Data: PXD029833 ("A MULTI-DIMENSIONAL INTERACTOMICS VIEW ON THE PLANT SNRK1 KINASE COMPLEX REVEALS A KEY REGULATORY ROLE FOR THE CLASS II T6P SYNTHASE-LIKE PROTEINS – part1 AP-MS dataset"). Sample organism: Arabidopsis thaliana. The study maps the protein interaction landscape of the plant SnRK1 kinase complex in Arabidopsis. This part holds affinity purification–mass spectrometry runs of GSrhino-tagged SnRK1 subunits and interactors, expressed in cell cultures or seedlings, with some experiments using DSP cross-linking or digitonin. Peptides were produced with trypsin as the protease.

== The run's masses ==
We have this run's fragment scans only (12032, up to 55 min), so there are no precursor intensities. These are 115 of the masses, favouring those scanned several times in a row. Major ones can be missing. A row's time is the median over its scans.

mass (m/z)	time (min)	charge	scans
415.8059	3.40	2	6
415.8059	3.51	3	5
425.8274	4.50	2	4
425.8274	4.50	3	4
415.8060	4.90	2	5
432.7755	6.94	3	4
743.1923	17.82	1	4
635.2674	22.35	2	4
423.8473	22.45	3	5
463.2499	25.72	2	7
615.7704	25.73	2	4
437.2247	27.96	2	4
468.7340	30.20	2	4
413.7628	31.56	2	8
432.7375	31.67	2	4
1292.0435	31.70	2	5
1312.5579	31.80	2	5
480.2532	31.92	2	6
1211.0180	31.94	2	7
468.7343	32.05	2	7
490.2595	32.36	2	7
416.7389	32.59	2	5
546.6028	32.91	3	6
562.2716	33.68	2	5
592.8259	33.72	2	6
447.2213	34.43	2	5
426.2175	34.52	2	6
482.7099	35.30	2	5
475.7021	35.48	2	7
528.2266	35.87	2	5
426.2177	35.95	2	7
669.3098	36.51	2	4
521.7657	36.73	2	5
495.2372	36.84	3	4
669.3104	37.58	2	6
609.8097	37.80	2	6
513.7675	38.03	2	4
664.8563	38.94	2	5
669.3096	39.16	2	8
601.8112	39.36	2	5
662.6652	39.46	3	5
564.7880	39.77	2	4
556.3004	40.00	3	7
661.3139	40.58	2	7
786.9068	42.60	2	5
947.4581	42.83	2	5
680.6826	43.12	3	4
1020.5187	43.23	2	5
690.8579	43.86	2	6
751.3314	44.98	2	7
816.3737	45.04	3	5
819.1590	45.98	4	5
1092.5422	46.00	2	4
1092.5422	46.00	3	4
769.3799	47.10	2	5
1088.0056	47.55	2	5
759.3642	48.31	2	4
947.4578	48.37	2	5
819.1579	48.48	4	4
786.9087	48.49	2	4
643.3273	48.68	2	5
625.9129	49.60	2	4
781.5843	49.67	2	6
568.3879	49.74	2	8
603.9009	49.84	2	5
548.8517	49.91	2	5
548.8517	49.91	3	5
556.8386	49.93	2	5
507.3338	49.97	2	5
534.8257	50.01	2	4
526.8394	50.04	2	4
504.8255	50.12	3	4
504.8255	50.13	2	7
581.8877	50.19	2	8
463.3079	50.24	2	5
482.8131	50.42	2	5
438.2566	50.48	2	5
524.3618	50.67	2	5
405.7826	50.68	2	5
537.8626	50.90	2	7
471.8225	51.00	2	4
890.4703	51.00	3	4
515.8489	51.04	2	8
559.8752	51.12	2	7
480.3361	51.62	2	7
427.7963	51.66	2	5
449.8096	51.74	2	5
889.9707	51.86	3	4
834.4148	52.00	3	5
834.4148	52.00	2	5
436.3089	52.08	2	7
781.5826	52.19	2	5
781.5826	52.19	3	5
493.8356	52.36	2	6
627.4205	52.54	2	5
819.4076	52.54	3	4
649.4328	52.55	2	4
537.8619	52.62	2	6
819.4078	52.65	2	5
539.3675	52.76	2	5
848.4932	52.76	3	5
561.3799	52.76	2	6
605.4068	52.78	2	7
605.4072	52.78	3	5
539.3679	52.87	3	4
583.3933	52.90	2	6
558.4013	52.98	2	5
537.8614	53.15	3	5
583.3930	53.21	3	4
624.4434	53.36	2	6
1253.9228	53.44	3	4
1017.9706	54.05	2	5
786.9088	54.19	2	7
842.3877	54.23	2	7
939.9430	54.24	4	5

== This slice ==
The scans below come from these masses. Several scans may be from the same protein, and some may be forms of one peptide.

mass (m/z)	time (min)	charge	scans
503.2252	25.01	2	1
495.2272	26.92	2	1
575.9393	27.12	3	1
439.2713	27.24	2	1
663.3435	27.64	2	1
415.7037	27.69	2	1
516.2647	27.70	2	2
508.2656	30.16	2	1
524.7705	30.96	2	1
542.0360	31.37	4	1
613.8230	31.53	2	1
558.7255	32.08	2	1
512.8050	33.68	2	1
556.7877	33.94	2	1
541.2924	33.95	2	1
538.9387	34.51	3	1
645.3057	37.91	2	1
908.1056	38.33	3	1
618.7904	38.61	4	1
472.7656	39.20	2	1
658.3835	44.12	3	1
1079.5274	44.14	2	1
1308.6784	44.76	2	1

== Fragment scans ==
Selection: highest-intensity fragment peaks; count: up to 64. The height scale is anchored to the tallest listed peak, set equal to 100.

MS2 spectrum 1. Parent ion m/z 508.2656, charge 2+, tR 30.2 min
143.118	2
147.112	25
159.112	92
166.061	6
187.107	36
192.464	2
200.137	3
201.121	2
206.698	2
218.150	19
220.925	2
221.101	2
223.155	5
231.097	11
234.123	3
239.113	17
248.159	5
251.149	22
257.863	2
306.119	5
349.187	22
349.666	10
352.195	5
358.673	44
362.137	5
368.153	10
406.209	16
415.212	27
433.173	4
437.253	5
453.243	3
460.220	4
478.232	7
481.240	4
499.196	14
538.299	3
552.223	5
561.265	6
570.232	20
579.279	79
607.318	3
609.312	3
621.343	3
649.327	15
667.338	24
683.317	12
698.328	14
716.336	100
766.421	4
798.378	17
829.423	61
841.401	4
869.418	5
Labelled peaks: 147.112 = y1 +K, 218.150 = y2 +A, 349.187 = y3 +M, 478.232 = y4 +E, 579.279 = y5 +T, 716.336 = y6 +H, 358.673 = y6 2+, 829.423 = y7 +I, 415.212 = y7 2+, 187.107 = b2 +SV, 437.253 = b4 +IH, 538.299 = b5 +T, 667.338 = b6 +E, 798.378 = b7 +M, 869.418 = b8 +A, 200.137 = y2-H2O, 201.121 = y2-NH3, 460.220 = y4-H2O, 561.265 = y5-H2O, 698.328 = y6-H2O, 349.666 = y6-H2O 2+, 406.209 = y7-H2O 2+, 649.327 = b6-H2O, 159.112 = a2, 221.101 = int. HT-H2O, 223.155 = int. IH-CO, 231.097 = int. TE, 239.113 = int. HT, 251.149 = int. IH, 352.195 = int. IHT, 362.137 = int. TEM, 368.153 = int. HTE, 433.173 = int. TEMA, 481.240 = int. IHTE, 499.196 = int. HTEM
Best hit: SVIHTEMAK
Estimated confidence: 0.99

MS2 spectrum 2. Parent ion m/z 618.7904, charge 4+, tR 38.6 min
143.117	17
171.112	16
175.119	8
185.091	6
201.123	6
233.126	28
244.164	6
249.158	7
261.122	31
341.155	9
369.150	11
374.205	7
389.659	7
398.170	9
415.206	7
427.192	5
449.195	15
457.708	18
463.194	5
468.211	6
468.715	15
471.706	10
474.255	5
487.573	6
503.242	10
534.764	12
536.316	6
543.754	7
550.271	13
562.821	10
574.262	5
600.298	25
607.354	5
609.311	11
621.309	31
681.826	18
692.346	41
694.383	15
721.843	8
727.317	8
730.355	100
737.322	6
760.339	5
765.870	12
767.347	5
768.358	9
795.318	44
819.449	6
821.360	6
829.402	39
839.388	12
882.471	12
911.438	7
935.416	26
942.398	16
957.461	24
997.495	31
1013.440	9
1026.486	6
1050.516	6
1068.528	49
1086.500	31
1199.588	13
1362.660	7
Labelled peaks: 175.119 = y1 +R, 550.271 = y5, 621.309 = y6 +A, 692.346 = y7 +A, 829.402 = y8 +H, 415.206 = y8 2+, 957.461 = y9 +Q, 1086.500 = y10 +E, 543.754 = y10 2+, 1199.588 = y11 +I, 600.298 = y11 2+, 1362.660 = y12 +Y, 681.826 = y12 2+, 730.355 = y13 2+ +P, 765.870 = y14 2+ +A, 369.150 = b4, 341.155 = b7 2+ +PSQ, 398.170 = b8 2+ +N, 942.398 = b9 +F, 471.706 = b9 2+, 1013.440 = b10 +A, 721.843 = y13-NH3 2+, 389.659 = b8-NH3 2+, 463.194 = b9-NH3 2+, 185.091 = int. PS, 233.126 = int. PY-CO, 261.122 = int. PY, 374.205 = int. PYI, 427.192 = int. PSQN, 574.262 = int. PSQNF
Best hit: SSGHPSQNFAPYIEQHAAGNFGR
Estimated confidence: 0.99

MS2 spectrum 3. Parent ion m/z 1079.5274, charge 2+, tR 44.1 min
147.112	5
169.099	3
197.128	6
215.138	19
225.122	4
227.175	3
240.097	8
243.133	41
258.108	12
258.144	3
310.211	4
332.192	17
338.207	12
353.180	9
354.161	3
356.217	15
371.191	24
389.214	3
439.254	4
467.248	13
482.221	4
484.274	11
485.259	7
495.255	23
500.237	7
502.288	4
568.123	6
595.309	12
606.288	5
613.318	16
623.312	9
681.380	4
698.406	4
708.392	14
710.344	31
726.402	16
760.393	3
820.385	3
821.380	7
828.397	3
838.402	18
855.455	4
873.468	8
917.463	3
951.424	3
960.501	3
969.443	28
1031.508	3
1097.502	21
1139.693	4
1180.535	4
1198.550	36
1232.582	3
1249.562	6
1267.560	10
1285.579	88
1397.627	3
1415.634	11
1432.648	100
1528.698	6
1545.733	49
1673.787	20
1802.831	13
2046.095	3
Labelled peaks: 147.112 = y1 +K, 332.192 = y3 +GQ, 495.255 = y4 +Y, 623.312 = y5 +Q, 710.344 = y6 +S, 838.402 = y7 +Q, 969.443 = y8 +M, 1097.502 = y9 +Q, 1198.550 = y10 +T, 1285.579 = y11 +S, 1432.648 = y12 +F, 1545.733 = y13 +L, 1673.787 = y14 +Q, 1802.831 = y15 +E, 243.133 = b2 +EL, 356.217 = b3 +L, 485.259 = b4 +E, 613.318 = b5 +Q, 726.402 = b6 +L, 873.468 = b7 +F, 960.501 = b8 +S, 258.144 = y2-NH3, 606.288 = y5-NH3, 820.385 = y7-H2O, 821.380 = y7-NH3, 951.424 = y8-H2O, 1180.535 = y10-H2O, 1267.560 = y11-H2O, 1415.634 = y12-NH3, 1528.698 = y13-NH3, 828.397 = y14-H2O 2+, 225.122 = b2-H2O, 338.207 = b3-H2O, 467.248 = b4-H2O, 595.309 = b5-H2O, 708.392 = b6-H2O, 855.455 = b7-H2O, 215.138 = a2, 698.406 = a6, 227.175 = int. LL, 240.097 = int. EQ-H2O, 258.108 = int. EQ, 353.180 = int. LEQ-H2O, 371.191 = int. LEQ, 389.214 = int. QLF, 484.274 = int. LLEQ
Best hit: ELLEQLFSTQMQSQYGQK
Estimated confidence: 0.99

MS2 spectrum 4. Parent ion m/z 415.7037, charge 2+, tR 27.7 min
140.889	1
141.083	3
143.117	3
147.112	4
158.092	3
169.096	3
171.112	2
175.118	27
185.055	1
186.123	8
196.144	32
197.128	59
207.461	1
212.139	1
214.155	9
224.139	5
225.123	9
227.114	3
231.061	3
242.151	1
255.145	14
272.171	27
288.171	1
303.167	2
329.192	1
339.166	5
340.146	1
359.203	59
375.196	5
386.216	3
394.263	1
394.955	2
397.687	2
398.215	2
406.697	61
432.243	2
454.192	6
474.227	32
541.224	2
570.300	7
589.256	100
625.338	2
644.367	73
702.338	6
Labelled peaks: 175.118 = y1 +R, 272.171 = y2 +P, 359.203 = y3 +S, 474.227 = y4 +D, 589.256 = y5 +D, 702.338 = y6 +L, 242.151 = b2 +QL, 158.092 = y1-NH3, 255.145 = y2-NH3, 224.139 = b2-H2O, 225.123 = b2-NH3, 339.166 = b3-H2O, 340.146 = b3-NH3, 454.192 = b4-H2O, 541.224 = b5-H2O, 214.155 = a2, 406.697 = precursor-H2O 2+, 231.061 = int. DD
Best hit: QLDDSPR
Estimated confidence: 0.99

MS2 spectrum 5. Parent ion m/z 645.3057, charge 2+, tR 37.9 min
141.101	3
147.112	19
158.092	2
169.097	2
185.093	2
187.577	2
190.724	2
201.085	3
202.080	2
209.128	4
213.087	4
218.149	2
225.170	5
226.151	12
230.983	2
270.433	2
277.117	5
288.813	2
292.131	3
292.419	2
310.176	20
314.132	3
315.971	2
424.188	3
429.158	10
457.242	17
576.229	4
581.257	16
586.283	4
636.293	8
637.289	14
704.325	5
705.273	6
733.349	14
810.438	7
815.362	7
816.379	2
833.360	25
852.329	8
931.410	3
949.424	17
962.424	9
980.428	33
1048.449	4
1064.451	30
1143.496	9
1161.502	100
Labelled peaks: 147.112 = y1 +K, 310.176 = y2 +Y, 457.242 = y3 +F, 586.283 = y4 +E, 733.349 = y5 +F, 949.424 = y7 +TD, 1064.451 = y8 +D, 1161.502 = y9 +P, 581.257 = y9 2+, 226.151 = b2 +KP, 704.325 = b6, 833.360 = b7 +E, 980.428 = b8 +F, 1143.496 = b9 +Y, 931.410 = y7-H2O, 209.128 = b2-NH3, 815.362 = b7-H2O, 962.424 = b8-H2O, 636.293 = precursor-H2O 2+, 185.093 = int. PD-CO, 213.087 = int. PD, 277.117 = int. FE, 314.132 = int. PDT, 429.158 = int. PDTD, 576.229 = int. PDTDF, 705.273 = int. PDTDFE
Best hit: KPDTDFEFYK
Estimated confidence: 0.99

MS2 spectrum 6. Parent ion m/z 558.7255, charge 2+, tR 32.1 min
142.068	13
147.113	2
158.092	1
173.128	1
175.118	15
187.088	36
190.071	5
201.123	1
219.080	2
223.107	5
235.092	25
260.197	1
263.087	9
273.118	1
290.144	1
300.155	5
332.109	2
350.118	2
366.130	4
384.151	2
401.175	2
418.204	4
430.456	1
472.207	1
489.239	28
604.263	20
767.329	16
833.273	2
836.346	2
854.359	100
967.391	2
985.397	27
Labelled peaks: 175.118 = y1 +R, 290.144 = y2 +D, 418.204 = y3 +Q, 489.239 = y4 +A, 604.263 = y5 +D, 767.329 = y6 +Y, 854.359 = y7 +S, 985.397 = y8 +M, 263.087 = b2 +MM, 350.118 = b3 +S, 158.092 = y1-NH3, 273.118 = y2-NH3, 401.175 = y3-NH3, 472.207 = y4-NH3, 836.346 = y7-H2O, 967.391 = y8-H2O, 332.109 = b3-H2O, 235.092 = a2, 219.080 = int. MS, 366.130 = int. SYD
Best hit: MMSYDAQDR
Estimated confidence: 0.99

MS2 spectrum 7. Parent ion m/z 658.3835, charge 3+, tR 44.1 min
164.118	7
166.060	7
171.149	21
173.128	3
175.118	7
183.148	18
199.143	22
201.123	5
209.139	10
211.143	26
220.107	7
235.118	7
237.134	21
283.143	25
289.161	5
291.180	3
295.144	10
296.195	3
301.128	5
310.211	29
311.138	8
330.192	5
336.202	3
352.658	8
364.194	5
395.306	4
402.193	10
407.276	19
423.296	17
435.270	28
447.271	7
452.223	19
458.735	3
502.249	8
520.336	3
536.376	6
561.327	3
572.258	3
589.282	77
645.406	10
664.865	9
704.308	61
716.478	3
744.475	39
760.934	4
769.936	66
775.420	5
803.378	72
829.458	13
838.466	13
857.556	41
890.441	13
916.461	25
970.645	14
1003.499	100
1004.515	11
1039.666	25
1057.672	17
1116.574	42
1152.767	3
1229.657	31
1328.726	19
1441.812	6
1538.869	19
Labelled peaks: 175.118 = y1 +R, 289.161 = y2 +N, 452.223 = y3 +Y, 589.282 = y4 +H, 295.144 = y4 2+, 704.308 = y5 +D, 352.658 = y5 2+, 803.378 = y6 +V, 402.193 = y6 2+, 916.461 = y7 +I, 458.735 = y7 2+, 1003.499 = y8 +S, 502.249 = y8 2+, 1116.574 = y9 +L, 1229.657 = y10 +L, 1328.726 = y11 +V, 664.865 = y11 2+, 1441.812 = y12 +L, 1538.869 = y13 +P, 769.936 = y13 2+, 838.466 = y14 2+ +H, 199.143 = b2 +VV, 435.270 = b4 +VH, 645.406 = b6 +PL, 744.475 = b7 +V, 857.556 = b8 +L, 970.645 = b9 +L, 1057.672 = b10 +S, 572.258 = y4-NH3, 760.934 = y13-H2O 2+, 829.458 = y14-H2O 2+, 1039.666 = b10-H2O, 520.336 = b10-H2O 2+, 171.149 = a2, 407.276 = a4, 716.478 = a7, 173.128 = int. LS-CO, 183.148 = int. PL-CO, 201.123 = int. LS, 209.139 = int. VH-CO, 211.143 = int. PL, 235.118 = int. HP, 237.134 = int. VH, 301.128 = int. HY, 310.211 = int. PLV, 336.202 = int. VVH, 423.296 = int. PLVL, 447.271 = int. VHPL, 536.376 = int. PLVLL
Best hit: VVVHPLVLLSIVDHYNR
Estimated confidence: 0.99

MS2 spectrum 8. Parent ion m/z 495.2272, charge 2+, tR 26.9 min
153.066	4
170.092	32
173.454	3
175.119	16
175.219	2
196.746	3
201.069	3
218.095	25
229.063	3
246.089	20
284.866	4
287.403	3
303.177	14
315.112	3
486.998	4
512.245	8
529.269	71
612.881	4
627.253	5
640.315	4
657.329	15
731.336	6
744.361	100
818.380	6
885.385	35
Labelled peaks: 175.119 = y1 +R, 303.177 = y2 +Q, 529.269 = y4 +PE, 657.329 = y5 +Q, 744.361 = y6 +S, 246.089 = b2 +NM, 512.245 = y4-NH3, 229.063 = b2-NH3, 315.112 = b3-H2O, 218.095 = a2
Best hit: NMSQPEQR
Estimated confidence: 0.99

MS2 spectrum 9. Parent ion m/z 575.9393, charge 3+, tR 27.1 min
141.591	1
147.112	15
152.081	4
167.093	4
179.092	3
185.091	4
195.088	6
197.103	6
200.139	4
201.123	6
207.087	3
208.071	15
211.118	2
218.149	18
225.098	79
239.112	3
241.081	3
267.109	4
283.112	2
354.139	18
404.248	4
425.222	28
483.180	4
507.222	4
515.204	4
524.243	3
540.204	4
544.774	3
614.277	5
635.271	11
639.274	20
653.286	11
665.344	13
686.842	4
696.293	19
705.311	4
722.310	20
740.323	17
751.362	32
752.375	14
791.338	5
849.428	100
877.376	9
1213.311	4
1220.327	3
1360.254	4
Labelled peaks: 147.112 = y1 +K, 218.149 = y2 +A, 404.248 = y4 +SV, 665.344 = y7 +SSS, 752.375 = y8 +S, 849.428 = y9 +P, 425.222 = y9 2+, 686.842 = y14 2+, 751.362 = y15 2+ +E, 225.098 = b2 +SH, 354.139 = b3 +E, 483.180 = b4 +E, 540.204 = b5 +G, 639.274 = b6 +V, 740.323 = b7 +T, 877.376 = b8 +H, 200.139 = y2-H2O, 201.123 = y2-NH3, 207.087 = b2-H2O, 722.310 = b7-H2O, 696.293 = b14-H2O 2+, 197.103 = a2, 185.091 = int. PS, 211.118 = int. TH-CO, 239.112 = int. TH, 267.109 = int. HE
Best hit: SHEEGVTHPSSSSSVAK
Estimated confidence: 0.99

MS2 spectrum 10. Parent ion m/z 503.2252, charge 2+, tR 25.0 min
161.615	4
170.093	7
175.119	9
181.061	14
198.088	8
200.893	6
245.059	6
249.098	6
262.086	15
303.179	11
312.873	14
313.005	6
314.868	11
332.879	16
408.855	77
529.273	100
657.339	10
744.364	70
Against scan 8, the neutral mass is about 16.00 Da heavier. The peaks in common include scan 8's y1, y2, y4 and y6. Shifted by that mass: scan 8's b2 to 262.086.
Labelled peaks: 175.119 = y1 +R, 303.179 = y2 +Q, 529.273 = y4 +PE, 744.364 = y6 +SQ, 262.086 = b2 +NM[Oxidation], 198.088 = b2-CH4SO, 245.059 = b2-NH3
Best hit: NM[Oxidation]SQPEQR
Estimated confidence: 0.99

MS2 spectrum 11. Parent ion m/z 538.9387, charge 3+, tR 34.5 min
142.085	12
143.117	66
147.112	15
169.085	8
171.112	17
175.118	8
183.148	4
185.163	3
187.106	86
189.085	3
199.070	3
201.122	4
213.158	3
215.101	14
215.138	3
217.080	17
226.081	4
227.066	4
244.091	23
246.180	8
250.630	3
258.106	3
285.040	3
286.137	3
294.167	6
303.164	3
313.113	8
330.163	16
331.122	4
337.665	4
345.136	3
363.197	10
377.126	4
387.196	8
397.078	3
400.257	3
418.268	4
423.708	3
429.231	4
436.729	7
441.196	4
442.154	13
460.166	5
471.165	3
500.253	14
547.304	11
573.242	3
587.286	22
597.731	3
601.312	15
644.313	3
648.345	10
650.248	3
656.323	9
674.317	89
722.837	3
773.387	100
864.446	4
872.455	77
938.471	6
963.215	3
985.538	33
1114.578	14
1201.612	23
Labelled peaks: 175.118 = y1 +R, 363.197 = y3 +ST, 500.253 = y4 +H, 250.630 = y4 2+, 587.286 = y5 +S, 674.317 = y6 +S, 337.665 = y6 2+, 773.387 = y7 +V, 387.196 = y7 2+, 872.455 = y8 +V, 436.729 = y8 2+, 985.538 = y9 +I, 1114.578 = y10 +E, 1201.612 = y11 +S, 601.312 = y11 2+, 171.112 = b2 +GL, 286.137 = b3 +D, 143.117 = a2, 185.163 = int. IV-CO, 187.106 = int. VS, 189.085 = int. ST, 199.070 = int. SE-H2O, 213.158 = int. IV, 217.080 = int. SE, 244.091 = int. DQ, 313.113 = int. DQS-H2O, 330.163 = int. SEI, 331.122 = int. DQS, 345.136 = int. QSE, 429.231 = int. SEIV, 460.166 = int. DQSE
Best hit: GLDQSEIVVSSHSTR
Estimated confidence: 0.99

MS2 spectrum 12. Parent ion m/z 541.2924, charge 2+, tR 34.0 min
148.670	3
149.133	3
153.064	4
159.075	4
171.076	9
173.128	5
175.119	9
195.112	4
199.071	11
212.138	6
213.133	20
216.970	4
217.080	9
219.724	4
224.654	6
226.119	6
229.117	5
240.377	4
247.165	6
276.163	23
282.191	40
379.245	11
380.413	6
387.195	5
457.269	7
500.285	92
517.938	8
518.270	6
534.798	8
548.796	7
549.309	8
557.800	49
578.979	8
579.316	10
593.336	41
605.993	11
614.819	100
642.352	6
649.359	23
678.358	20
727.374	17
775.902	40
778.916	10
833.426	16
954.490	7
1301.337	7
Labelled peaks: no ion series assigned
Best hit: no confident match

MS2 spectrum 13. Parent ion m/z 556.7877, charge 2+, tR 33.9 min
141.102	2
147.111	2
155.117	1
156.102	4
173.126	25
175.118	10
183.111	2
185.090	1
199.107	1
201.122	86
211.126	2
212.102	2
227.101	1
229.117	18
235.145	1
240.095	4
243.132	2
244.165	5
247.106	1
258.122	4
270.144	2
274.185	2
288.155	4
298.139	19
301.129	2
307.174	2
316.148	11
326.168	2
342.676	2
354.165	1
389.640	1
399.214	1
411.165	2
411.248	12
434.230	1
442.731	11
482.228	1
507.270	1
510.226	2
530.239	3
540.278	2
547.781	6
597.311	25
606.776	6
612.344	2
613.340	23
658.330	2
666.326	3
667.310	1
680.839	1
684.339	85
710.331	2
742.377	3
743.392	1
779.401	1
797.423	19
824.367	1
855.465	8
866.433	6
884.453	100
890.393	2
Labelled peaks: 175.118 = y1 +R, 274.185 = y2 +V, 411.248 = y3 +H, 597.311 = y5 +GE, 684.339 = y6 +S, 342.676 = y6 2+, 797.423 = y7 +L, 399.214 = y7 2+, 884.453 = y8 +S, 442.731 = y8 2+, 229.117 = b2 +DI, 316.148 = b3 +S, 666.326 = y6-H2O, 667.310 = y6-NH3, 298.139 = b3-H2O, 201.122 = a2, 288.155 = a3, 547.781 = precursor-H2O 2+
Best hit: DISLSGEHVR
Estimated confidence: 0.99

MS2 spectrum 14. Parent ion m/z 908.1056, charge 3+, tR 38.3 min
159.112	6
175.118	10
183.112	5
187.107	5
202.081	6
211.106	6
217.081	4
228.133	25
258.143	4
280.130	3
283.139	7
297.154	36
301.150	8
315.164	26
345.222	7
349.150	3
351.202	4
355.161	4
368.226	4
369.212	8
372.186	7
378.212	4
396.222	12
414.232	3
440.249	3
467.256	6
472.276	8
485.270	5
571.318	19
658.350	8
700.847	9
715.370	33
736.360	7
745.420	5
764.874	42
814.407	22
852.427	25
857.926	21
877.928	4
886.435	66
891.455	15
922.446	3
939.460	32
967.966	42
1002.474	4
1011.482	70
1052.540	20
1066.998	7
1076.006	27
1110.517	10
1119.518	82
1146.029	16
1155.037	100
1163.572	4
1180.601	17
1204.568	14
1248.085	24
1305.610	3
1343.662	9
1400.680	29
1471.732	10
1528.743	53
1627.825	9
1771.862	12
Labelled peaks: 175.118 = y1 +R, 345.222 = y3 +AV, 571.318 = y5 +PE, 658.350 = y6 +S, 715.370 = y7 +G, 852.427 = y8 +H, 939.460 = y9 +S, 1052.540 = y10 +L, 1180.601 = y11 +Q, 1343.662 = y12 +Y, 1400.680 = y13 +G, 700.847 = y13 2+, 1471.732 = y14 +A, 736.360 = y14 2+, 1528.743 = y15 +G, 764.874 = y15 2+, 1627.825 = y16 +V, 814.407 = y16 2+, 857.926 = y17 2+ +S, 1771.862 = y18 +G, 886.435 = y18 2+, 967.966 = y19 2+ +Y, 1011.482 = y20 2+ +S, 1076.006 = y21 2+ +E, 1119.518 = y22 2+ +S, 1155.037 = y23 2+ +A, 1204.568 = y24 2+ +V, 1248.085 = y25 2+ +S, 228.133 = b2 +LN, 315.164 = b3 +S, 414.232 = b4 +V, 485.270 = b5 +A, 1163.572 = y11-NH3, 877.928 = y18-NH3 2+, 1002.474 = y20-H2O 2+, 1066.998 = y21-H2O 2+, 1110.517 = y22-H2O 2+, 1146.029 = y23-H2O 2+, 211.106 = b2-NH3, 297.154 = b3-H2O, 396.222 = b4-H2O, 467.256 = b5-H2O, 159.112 = int. SV-CO, 187.107 = int. SV, 202.081 = int. NS, 217.081 = int. SE, 258.143 = int. SVA, 283.139 = int. NSV-H2O, 301.150 = int. NSV, 349.150 = int. GYQ, 372.186 = int. NSVA
Best hit: LNSVASESYGSVGAGYQLSHGSPEAVR
Estimated confidence: 0.99

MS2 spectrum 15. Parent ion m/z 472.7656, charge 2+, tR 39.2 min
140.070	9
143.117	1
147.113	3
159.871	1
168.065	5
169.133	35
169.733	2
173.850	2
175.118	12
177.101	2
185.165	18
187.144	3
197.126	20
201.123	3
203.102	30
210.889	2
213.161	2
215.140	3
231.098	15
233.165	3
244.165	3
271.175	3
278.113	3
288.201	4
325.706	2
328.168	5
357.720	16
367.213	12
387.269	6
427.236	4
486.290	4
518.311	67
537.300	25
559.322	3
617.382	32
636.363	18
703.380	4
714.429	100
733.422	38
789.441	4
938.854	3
Labelled peaks: 175.118 = y1 +R, 288.201 = y2 +L, 387.269 = y3 +V, 518.311 = y4 +M, 617.382 = y5 +V, 714.429 = y6 +P, 357.720 = y6 2+, 231.098 = b2 +TE, 271.175 = y2-NH3, 203.102 = a2, 169.133 = int. PV-CO, 185.165 = int. VL-CO, 197.126 = int. PV, 213.161 = int. VL, 328.168 = int. PVM, 427.236 = int. PVMV
Best hit: TEPVMVLR
Estimated confidence: 0.99

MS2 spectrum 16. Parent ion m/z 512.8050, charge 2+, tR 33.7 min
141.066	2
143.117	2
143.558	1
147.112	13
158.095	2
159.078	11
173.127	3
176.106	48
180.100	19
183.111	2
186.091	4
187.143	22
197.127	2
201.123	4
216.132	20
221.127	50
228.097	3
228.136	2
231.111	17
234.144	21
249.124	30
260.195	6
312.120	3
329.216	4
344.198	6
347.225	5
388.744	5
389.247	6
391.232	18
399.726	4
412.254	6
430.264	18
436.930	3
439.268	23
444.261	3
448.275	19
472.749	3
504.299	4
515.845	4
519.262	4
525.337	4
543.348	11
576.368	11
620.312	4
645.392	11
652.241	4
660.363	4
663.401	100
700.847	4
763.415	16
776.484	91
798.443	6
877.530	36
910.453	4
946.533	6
Labelled peaks: 147.112 = y1 +K, 234.144 = y2 +S, 448.275 = y4 +LT, 663.401 = y6 +KS, 776.484 = y7 +L, 388.744 = y7 2+, 877.530 = y8 +T, 439.268 = y8 2+, 249.124 = b2 +FT, 216.132 = y2-H2O, 430.264 = y4-H2O, 645.392 = y6-H2O, 231.111 = b2-H2O, 344.198 = b3-H2O, 221.127 = a2, 173.127 = int. SL-CO, 183.111 = int. SL-H2O, 201.123 = int. SL, 329.216 = int. LKS
Best hit: FTLKSLTSK
Estimated confidence: 0.80
Runners-up: FTLSKLTSK (prob. 0.15); FTLKSTLSK (prob. 0.05)
These differ by one swap of neighbours.

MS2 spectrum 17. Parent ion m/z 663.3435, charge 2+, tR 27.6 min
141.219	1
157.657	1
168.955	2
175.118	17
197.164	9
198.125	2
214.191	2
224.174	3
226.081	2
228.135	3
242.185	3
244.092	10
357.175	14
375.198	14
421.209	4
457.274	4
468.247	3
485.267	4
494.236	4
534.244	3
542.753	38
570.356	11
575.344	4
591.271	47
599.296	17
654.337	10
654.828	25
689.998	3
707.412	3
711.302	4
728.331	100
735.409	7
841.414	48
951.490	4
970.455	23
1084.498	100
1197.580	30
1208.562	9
Labelled peaks: 175.118 = y1 +R, 375.198 = y3 +AE, 591.271 = y5 +SE, 728.331 = y6 +H, 841.414 = y7 +I, 421.209 = y7 2+, 970.455 = y8 +E, 1084.498 = y9 +N, 542.753 = y9 2+, 1197.580 = y10 +I, 599.296 = y10 2+, 242.185 = b2 +KI, 485.267 = b4 +NE, 735.409 = b6 +IH, 951.490 = b8 +SE, 711.302 = y6-NH3, 534.244 = y9-NH3 2+, 224.174 = b2-H2O, 468.247 = b4-NH3, 214.191 = a2, 457.274 = a4, 654.337 = precursor-H2O 2+, 654.828 = precursor-NH3 2+, 226.081 = int. NE-H2O, 228.135 = int. IN, 244.092 = int. NE, 357.175 = int. INE, 494.236 = int. NEIH
Best hit: KINEIHSEAER
Estimated confidence: 0.99

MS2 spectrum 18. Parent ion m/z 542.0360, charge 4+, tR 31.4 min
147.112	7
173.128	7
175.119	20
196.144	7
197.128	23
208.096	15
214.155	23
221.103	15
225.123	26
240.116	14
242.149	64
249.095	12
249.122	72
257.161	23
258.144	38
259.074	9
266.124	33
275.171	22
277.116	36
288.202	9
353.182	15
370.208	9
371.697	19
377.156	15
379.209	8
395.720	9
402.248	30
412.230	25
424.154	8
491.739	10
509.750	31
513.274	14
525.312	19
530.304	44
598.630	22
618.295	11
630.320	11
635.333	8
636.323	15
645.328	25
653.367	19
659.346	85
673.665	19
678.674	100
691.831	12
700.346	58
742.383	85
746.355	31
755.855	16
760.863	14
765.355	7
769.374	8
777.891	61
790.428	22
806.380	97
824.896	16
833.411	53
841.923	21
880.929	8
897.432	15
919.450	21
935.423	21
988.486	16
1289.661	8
Labelled peaks: 147.112 = y1 +K, 275.171 = y2 +Q, 412.230 = y3 +H, 525.312 = y4 +L, 653.367 = y5 +Q, 790.428 = y6 +H, 395.720 = y6 2+, 1289.661 = y10, 645.328 = y10 2+, 777.891 = y12 2+ +HQ, 841.923 = y13 2+ +Q, 242.149 = b2 +IQ, 673.665 = b16 3+, 257.161 = y2-H2O, 258.144 = y2-NH3, 636.323 = y10-H2O 2+, 700.346 = y11-H2O 2+, 769.374 = y12-NH3 2+, 833.411 = y13-NH3 2+, 897.432 = y14-NH3 2+, 225.123 = b2-NH3, 214.155 = a2, 370.208 = int. QLQ, 379.209 = int. HQL
Best hit: IQLQQHQLEQEHQLHQK
Estimated confidence: 0.98

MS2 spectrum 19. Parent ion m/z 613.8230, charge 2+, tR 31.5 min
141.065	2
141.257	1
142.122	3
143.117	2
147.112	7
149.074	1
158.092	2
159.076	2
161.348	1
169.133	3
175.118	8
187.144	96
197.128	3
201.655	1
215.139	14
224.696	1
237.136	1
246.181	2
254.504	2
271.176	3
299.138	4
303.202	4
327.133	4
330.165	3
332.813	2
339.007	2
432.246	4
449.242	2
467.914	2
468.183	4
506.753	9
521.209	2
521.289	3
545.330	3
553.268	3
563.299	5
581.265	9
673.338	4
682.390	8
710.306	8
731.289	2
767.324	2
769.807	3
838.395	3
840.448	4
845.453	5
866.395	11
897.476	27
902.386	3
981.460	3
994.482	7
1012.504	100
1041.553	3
Labelled peaks: 147.112 = y1 +K, 246.181 = y2 +V, 303.202 = y3 +G, 432.246 = y4 +E, 545.330 = y5 +I, 682.390 = y6 +H, 840.448 = y8 +GT, 897.476 = y9 +G, 449.242 = y9 2+, 1012.504 = y10 +D, 506.753 = y10 2+, 563.299 = y11 2+ +I, 215.139 = b2 +TI, 330.165 = b3 +D, 981.460 = b10, 994.482 = y10-H2O, 197.128 = b2-H2O, 187.144 = a2, 141.065 = int. GT-H2O, 159.076 = int. GT
Best hit: TIDGGTHIEGVK
Estimated confidence: 0.99

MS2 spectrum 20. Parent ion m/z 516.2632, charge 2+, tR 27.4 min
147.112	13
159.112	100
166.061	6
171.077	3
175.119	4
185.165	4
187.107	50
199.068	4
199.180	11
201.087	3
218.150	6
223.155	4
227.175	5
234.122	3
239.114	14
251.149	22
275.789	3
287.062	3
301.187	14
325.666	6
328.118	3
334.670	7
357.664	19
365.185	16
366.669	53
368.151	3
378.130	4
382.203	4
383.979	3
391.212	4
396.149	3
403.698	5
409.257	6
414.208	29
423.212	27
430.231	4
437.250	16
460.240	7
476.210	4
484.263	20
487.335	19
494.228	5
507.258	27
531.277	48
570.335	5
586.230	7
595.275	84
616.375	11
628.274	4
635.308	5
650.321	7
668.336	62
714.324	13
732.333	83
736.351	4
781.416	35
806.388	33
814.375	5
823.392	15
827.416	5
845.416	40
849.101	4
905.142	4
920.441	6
Relative to scan 1, the neutral mass is about 16.00 Da heavier. Shared peaks include scan 1's b2, b4, y1 and y2. Shifted by that mass: that scan's b7 to 814.375, y3 to 365.185, y4 to 494.228, y5 to 595.275, y6 to 732.333.
Labelled peaks: 147.112 = y1 +K, 218.150 = y2 +A, 365.185 = y3 +M[Oxidation], 494.228 = y4 +E, 595.275 = y5 +T, 732.333 = y6 +H, 366.669 = y6 2+, 845.416 = y7 +I, 423.212 = y7 2+, 187.107 = b2 +SV, 437.250 = b4 +IH, 814.375 = b7 +TEM[Oxidation], 301.187 = y3-CH4SO, 430.231 = y4-CH4SO, 531.277 = y5-CH4SO, 668.336 = y6-CH4SO, 714.324 = y6-H2O, 334.670 = y6-CH4SO 2+, 357.664 = y6-H2O 2+, 781.416 = y7-CH4SO, 391.212 = y7-CH4SO 2+, 414.208 = y7-H2O 2+, 159.112 = a2, 409.257 = a4, 484.263 = precursor-CH4SO 2+, 507.258 = precursor-H2O 2+, 223.155 = int. IH-CO, 239.114 = int. HT, 251.149 = int. IH, 378.130 = int. TEM[Oxidation]
Best hit: SVIHTEM[Oxidation]AK
Estimated confidence: 0.99

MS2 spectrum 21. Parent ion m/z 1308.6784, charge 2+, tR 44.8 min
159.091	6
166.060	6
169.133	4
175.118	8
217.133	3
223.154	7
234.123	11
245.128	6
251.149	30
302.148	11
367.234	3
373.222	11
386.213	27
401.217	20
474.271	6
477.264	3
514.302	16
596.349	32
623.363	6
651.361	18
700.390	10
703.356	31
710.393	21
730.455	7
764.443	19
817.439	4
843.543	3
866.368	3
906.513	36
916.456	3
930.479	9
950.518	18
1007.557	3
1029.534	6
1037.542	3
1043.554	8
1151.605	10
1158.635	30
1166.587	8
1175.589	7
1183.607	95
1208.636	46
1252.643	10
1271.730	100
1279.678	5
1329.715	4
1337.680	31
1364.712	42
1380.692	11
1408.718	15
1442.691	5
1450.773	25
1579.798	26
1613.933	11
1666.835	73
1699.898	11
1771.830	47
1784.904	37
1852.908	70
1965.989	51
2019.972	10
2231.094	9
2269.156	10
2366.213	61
Labelled peaks: 175.118 = y1 +R, 386.213 = y3 +PN, 596.349 = y5 +PL, 710.393 = y6 +N, 906.513 = y8 +PV, 1007.557 = y9 +T, 1151.605 = y11 +GS, 1208.636 = y12 +G, 1337.680 = y13 +E, 1450.773 = y14 +L, 1579.798 = y15 +E, 1666.835 = y16 +S, 1852.908 = y17 +W, 1965.989 = y18 +L, 2269.156 = y21 +FGV, 2366.213 = y22 +P, 1183.607 = y22 2+, 251.149 = b2 +LH, 651.361 = b6, 764.443 = b7 +L, 950.518 = b8 +W, 1037.542 = b9 +S, 1166.587 = b10 +E, 1279.678 = b11 +L, 1408.718 = b12 +E, 477.264 = b4-H2O, 223.154 = a2, 623.363 = a6, 217.133 = int. PF-CO, 245.128 = int. PF, 302.148 = int. PFG, 401.217 = int. PFGV, 514.302 = int. PFGVL, 159.091 = immonium W
Best hit: LHPFGVLWSELEGGSTPVNPLPNR
Estimated confidence: 0.99

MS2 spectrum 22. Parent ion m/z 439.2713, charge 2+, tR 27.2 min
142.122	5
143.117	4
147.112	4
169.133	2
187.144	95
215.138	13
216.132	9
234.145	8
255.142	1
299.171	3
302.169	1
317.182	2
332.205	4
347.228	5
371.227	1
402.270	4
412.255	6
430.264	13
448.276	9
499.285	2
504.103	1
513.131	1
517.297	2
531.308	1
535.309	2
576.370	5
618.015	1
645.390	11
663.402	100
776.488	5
Labelled peaks: 147.112 = y1 +K, 234.145 = y2 +S, 448.276 = y4 +LT, 535.309 = y5 +S, 663.402 = y6 +K, 332.205 = y6 2+, 776.488 = y7 +L, 215.138 = b2 +TL, 430.264 = b4 +KS, 216.132 = y2-H2O, 317.182 = y3-H2O, 517.297 = y5-H2O, 645.390 = y6-H2O, 412.255 = b4-H2O, 187.144 = a2, 402.270 = a4, 302.169 = int. SLT
Best hit: TLKSLTSK
Estimated confidence: 0.99

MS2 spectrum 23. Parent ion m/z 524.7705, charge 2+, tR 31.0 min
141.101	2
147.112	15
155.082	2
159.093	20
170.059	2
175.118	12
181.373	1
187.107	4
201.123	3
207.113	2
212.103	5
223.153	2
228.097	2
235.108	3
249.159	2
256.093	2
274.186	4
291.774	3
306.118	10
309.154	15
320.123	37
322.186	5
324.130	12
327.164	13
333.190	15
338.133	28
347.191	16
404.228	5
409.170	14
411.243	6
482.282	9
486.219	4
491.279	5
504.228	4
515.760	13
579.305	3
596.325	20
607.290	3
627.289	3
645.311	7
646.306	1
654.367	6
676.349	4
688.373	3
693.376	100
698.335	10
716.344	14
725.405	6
Labelled peaks: 147.112 = y1 +K, 333.190 = y2 +W, 404.228 = y3 +A, 654.367 = y5 +HL, 725.405 = y6 +A, 324.130 = b3 +EGH, 645.311 = b6 +AHL, 716.344 = b7 +A, 306.118 = b3-H2O, 627.289 = b6-H2O, 698.335 = b7-H2O, 515.760 = precursor-H2O 2+, 322.186 = int. AHL, 159.093 = immonium W
Best hit: EGHAHLAWK
Estimated confidence: 0.98

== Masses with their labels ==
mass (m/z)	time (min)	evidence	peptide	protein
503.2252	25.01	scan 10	NM[Oxidation]SQPEQR	BUB3.1 (or a close relative)
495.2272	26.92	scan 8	NMSQPEQR	BUB3.1 (or a close relative)
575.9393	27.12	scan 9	SHEEGVTHPSSSSSVAK	hypothetical protein (A0A7G2F6T4)
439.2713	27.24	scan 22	TLKSLTSK	At1g11630
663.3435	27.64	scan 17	KINEIHSEAER	EIF(ISO)4G2
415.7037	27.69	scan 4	QLDDSPR	EIF(ISO)4G2
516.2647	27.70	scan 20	SVIHTEM[Oxidation]AK	AT3G21215 protein (Q9ASW4)
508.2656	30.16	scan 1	SVIHTEMAK	AT3G21215 protein (Q9ASW4)
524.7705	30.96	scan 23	EGHAHLAWK	hypothetical protein (A0A7G2F6T4)
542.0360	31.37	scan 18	IQLQQHQLEQEHQLHQK	GYF domain-containing protein (A0A5S9W2N9)
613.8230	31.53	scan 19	TIDGGTHIEGVK	GYRBM (or a close relative)
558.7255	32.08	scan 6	MMSYDAQDR	GYF domain-containing protein (A0A5S9W2N9)
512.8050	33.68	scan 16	FTLKSLTSK (uncertain)	At1g11630, if the peptide is right
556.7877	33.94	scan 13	DISLSGEHVR	GYRBM (or a close relative)
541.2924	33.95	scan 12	unknown	-
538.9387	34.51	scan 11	GLDQSEIVVSSHSTR	F15G16.80
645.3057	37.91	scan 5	KPDTDFEFYK	RPT3
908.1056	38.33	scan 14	LNSVASESYGSVGAGYQLSHGSPEAVR	GYF domain-containing protein (A0A5S9W2N9)
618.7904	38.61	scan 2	SSGHPSQNFAPYIEQHAAGNFGR	GYF domain-containing protein (A0A5S9W2N9)
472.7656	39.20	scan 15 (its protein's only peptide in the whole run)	TEPVMVLR	EIF2A (rests on one peptide)
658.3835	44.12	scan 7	VVVHPLVLLSIVDHYNR	RPN8A
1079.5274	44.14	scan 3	ELLEQLFSTQMQSQYGQK	GYF domain-containing protein (A0A5S9W2N9)
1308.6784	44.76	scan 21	LHPFGVLWSELEGGSTPVNPLPNR	GYF domain-containing protein (A0A5S9W2N9)

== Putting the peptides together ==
- Scans 2, 3, 6, 14, 18 and 21: 6 peptides of GYF domain-containing protein (C24_LOCUS2709, A0A5S9W2N9). These scans cover residues 405-431, 676-699, 810-826, 882-904, 913-930 and 1305-1313 of its 1492 residues.
- Scans 4 and 17: 2 peptides of Eukaryotic translation initiation factor isoform 4G-2 (EIF(ISO)4G2, O82233). These scans cover residues 355-361 and 412-422 of its 747 residues.
- Scans 9 and 23: 2 peptides of hypothetical protein (AT9943_LOCUS18664, A0A7G2F6T4). These scans cover residues 8-24 and 277-285 of its 966 residues.
- Scans 13 and 19: 2 peptides of DNA gyrase subunit B, mitochondrial (GYRBM, Q94BZ7). These scans cover residues 370-381 and 402-411 of its 732 residues. Each could also come from a close relative.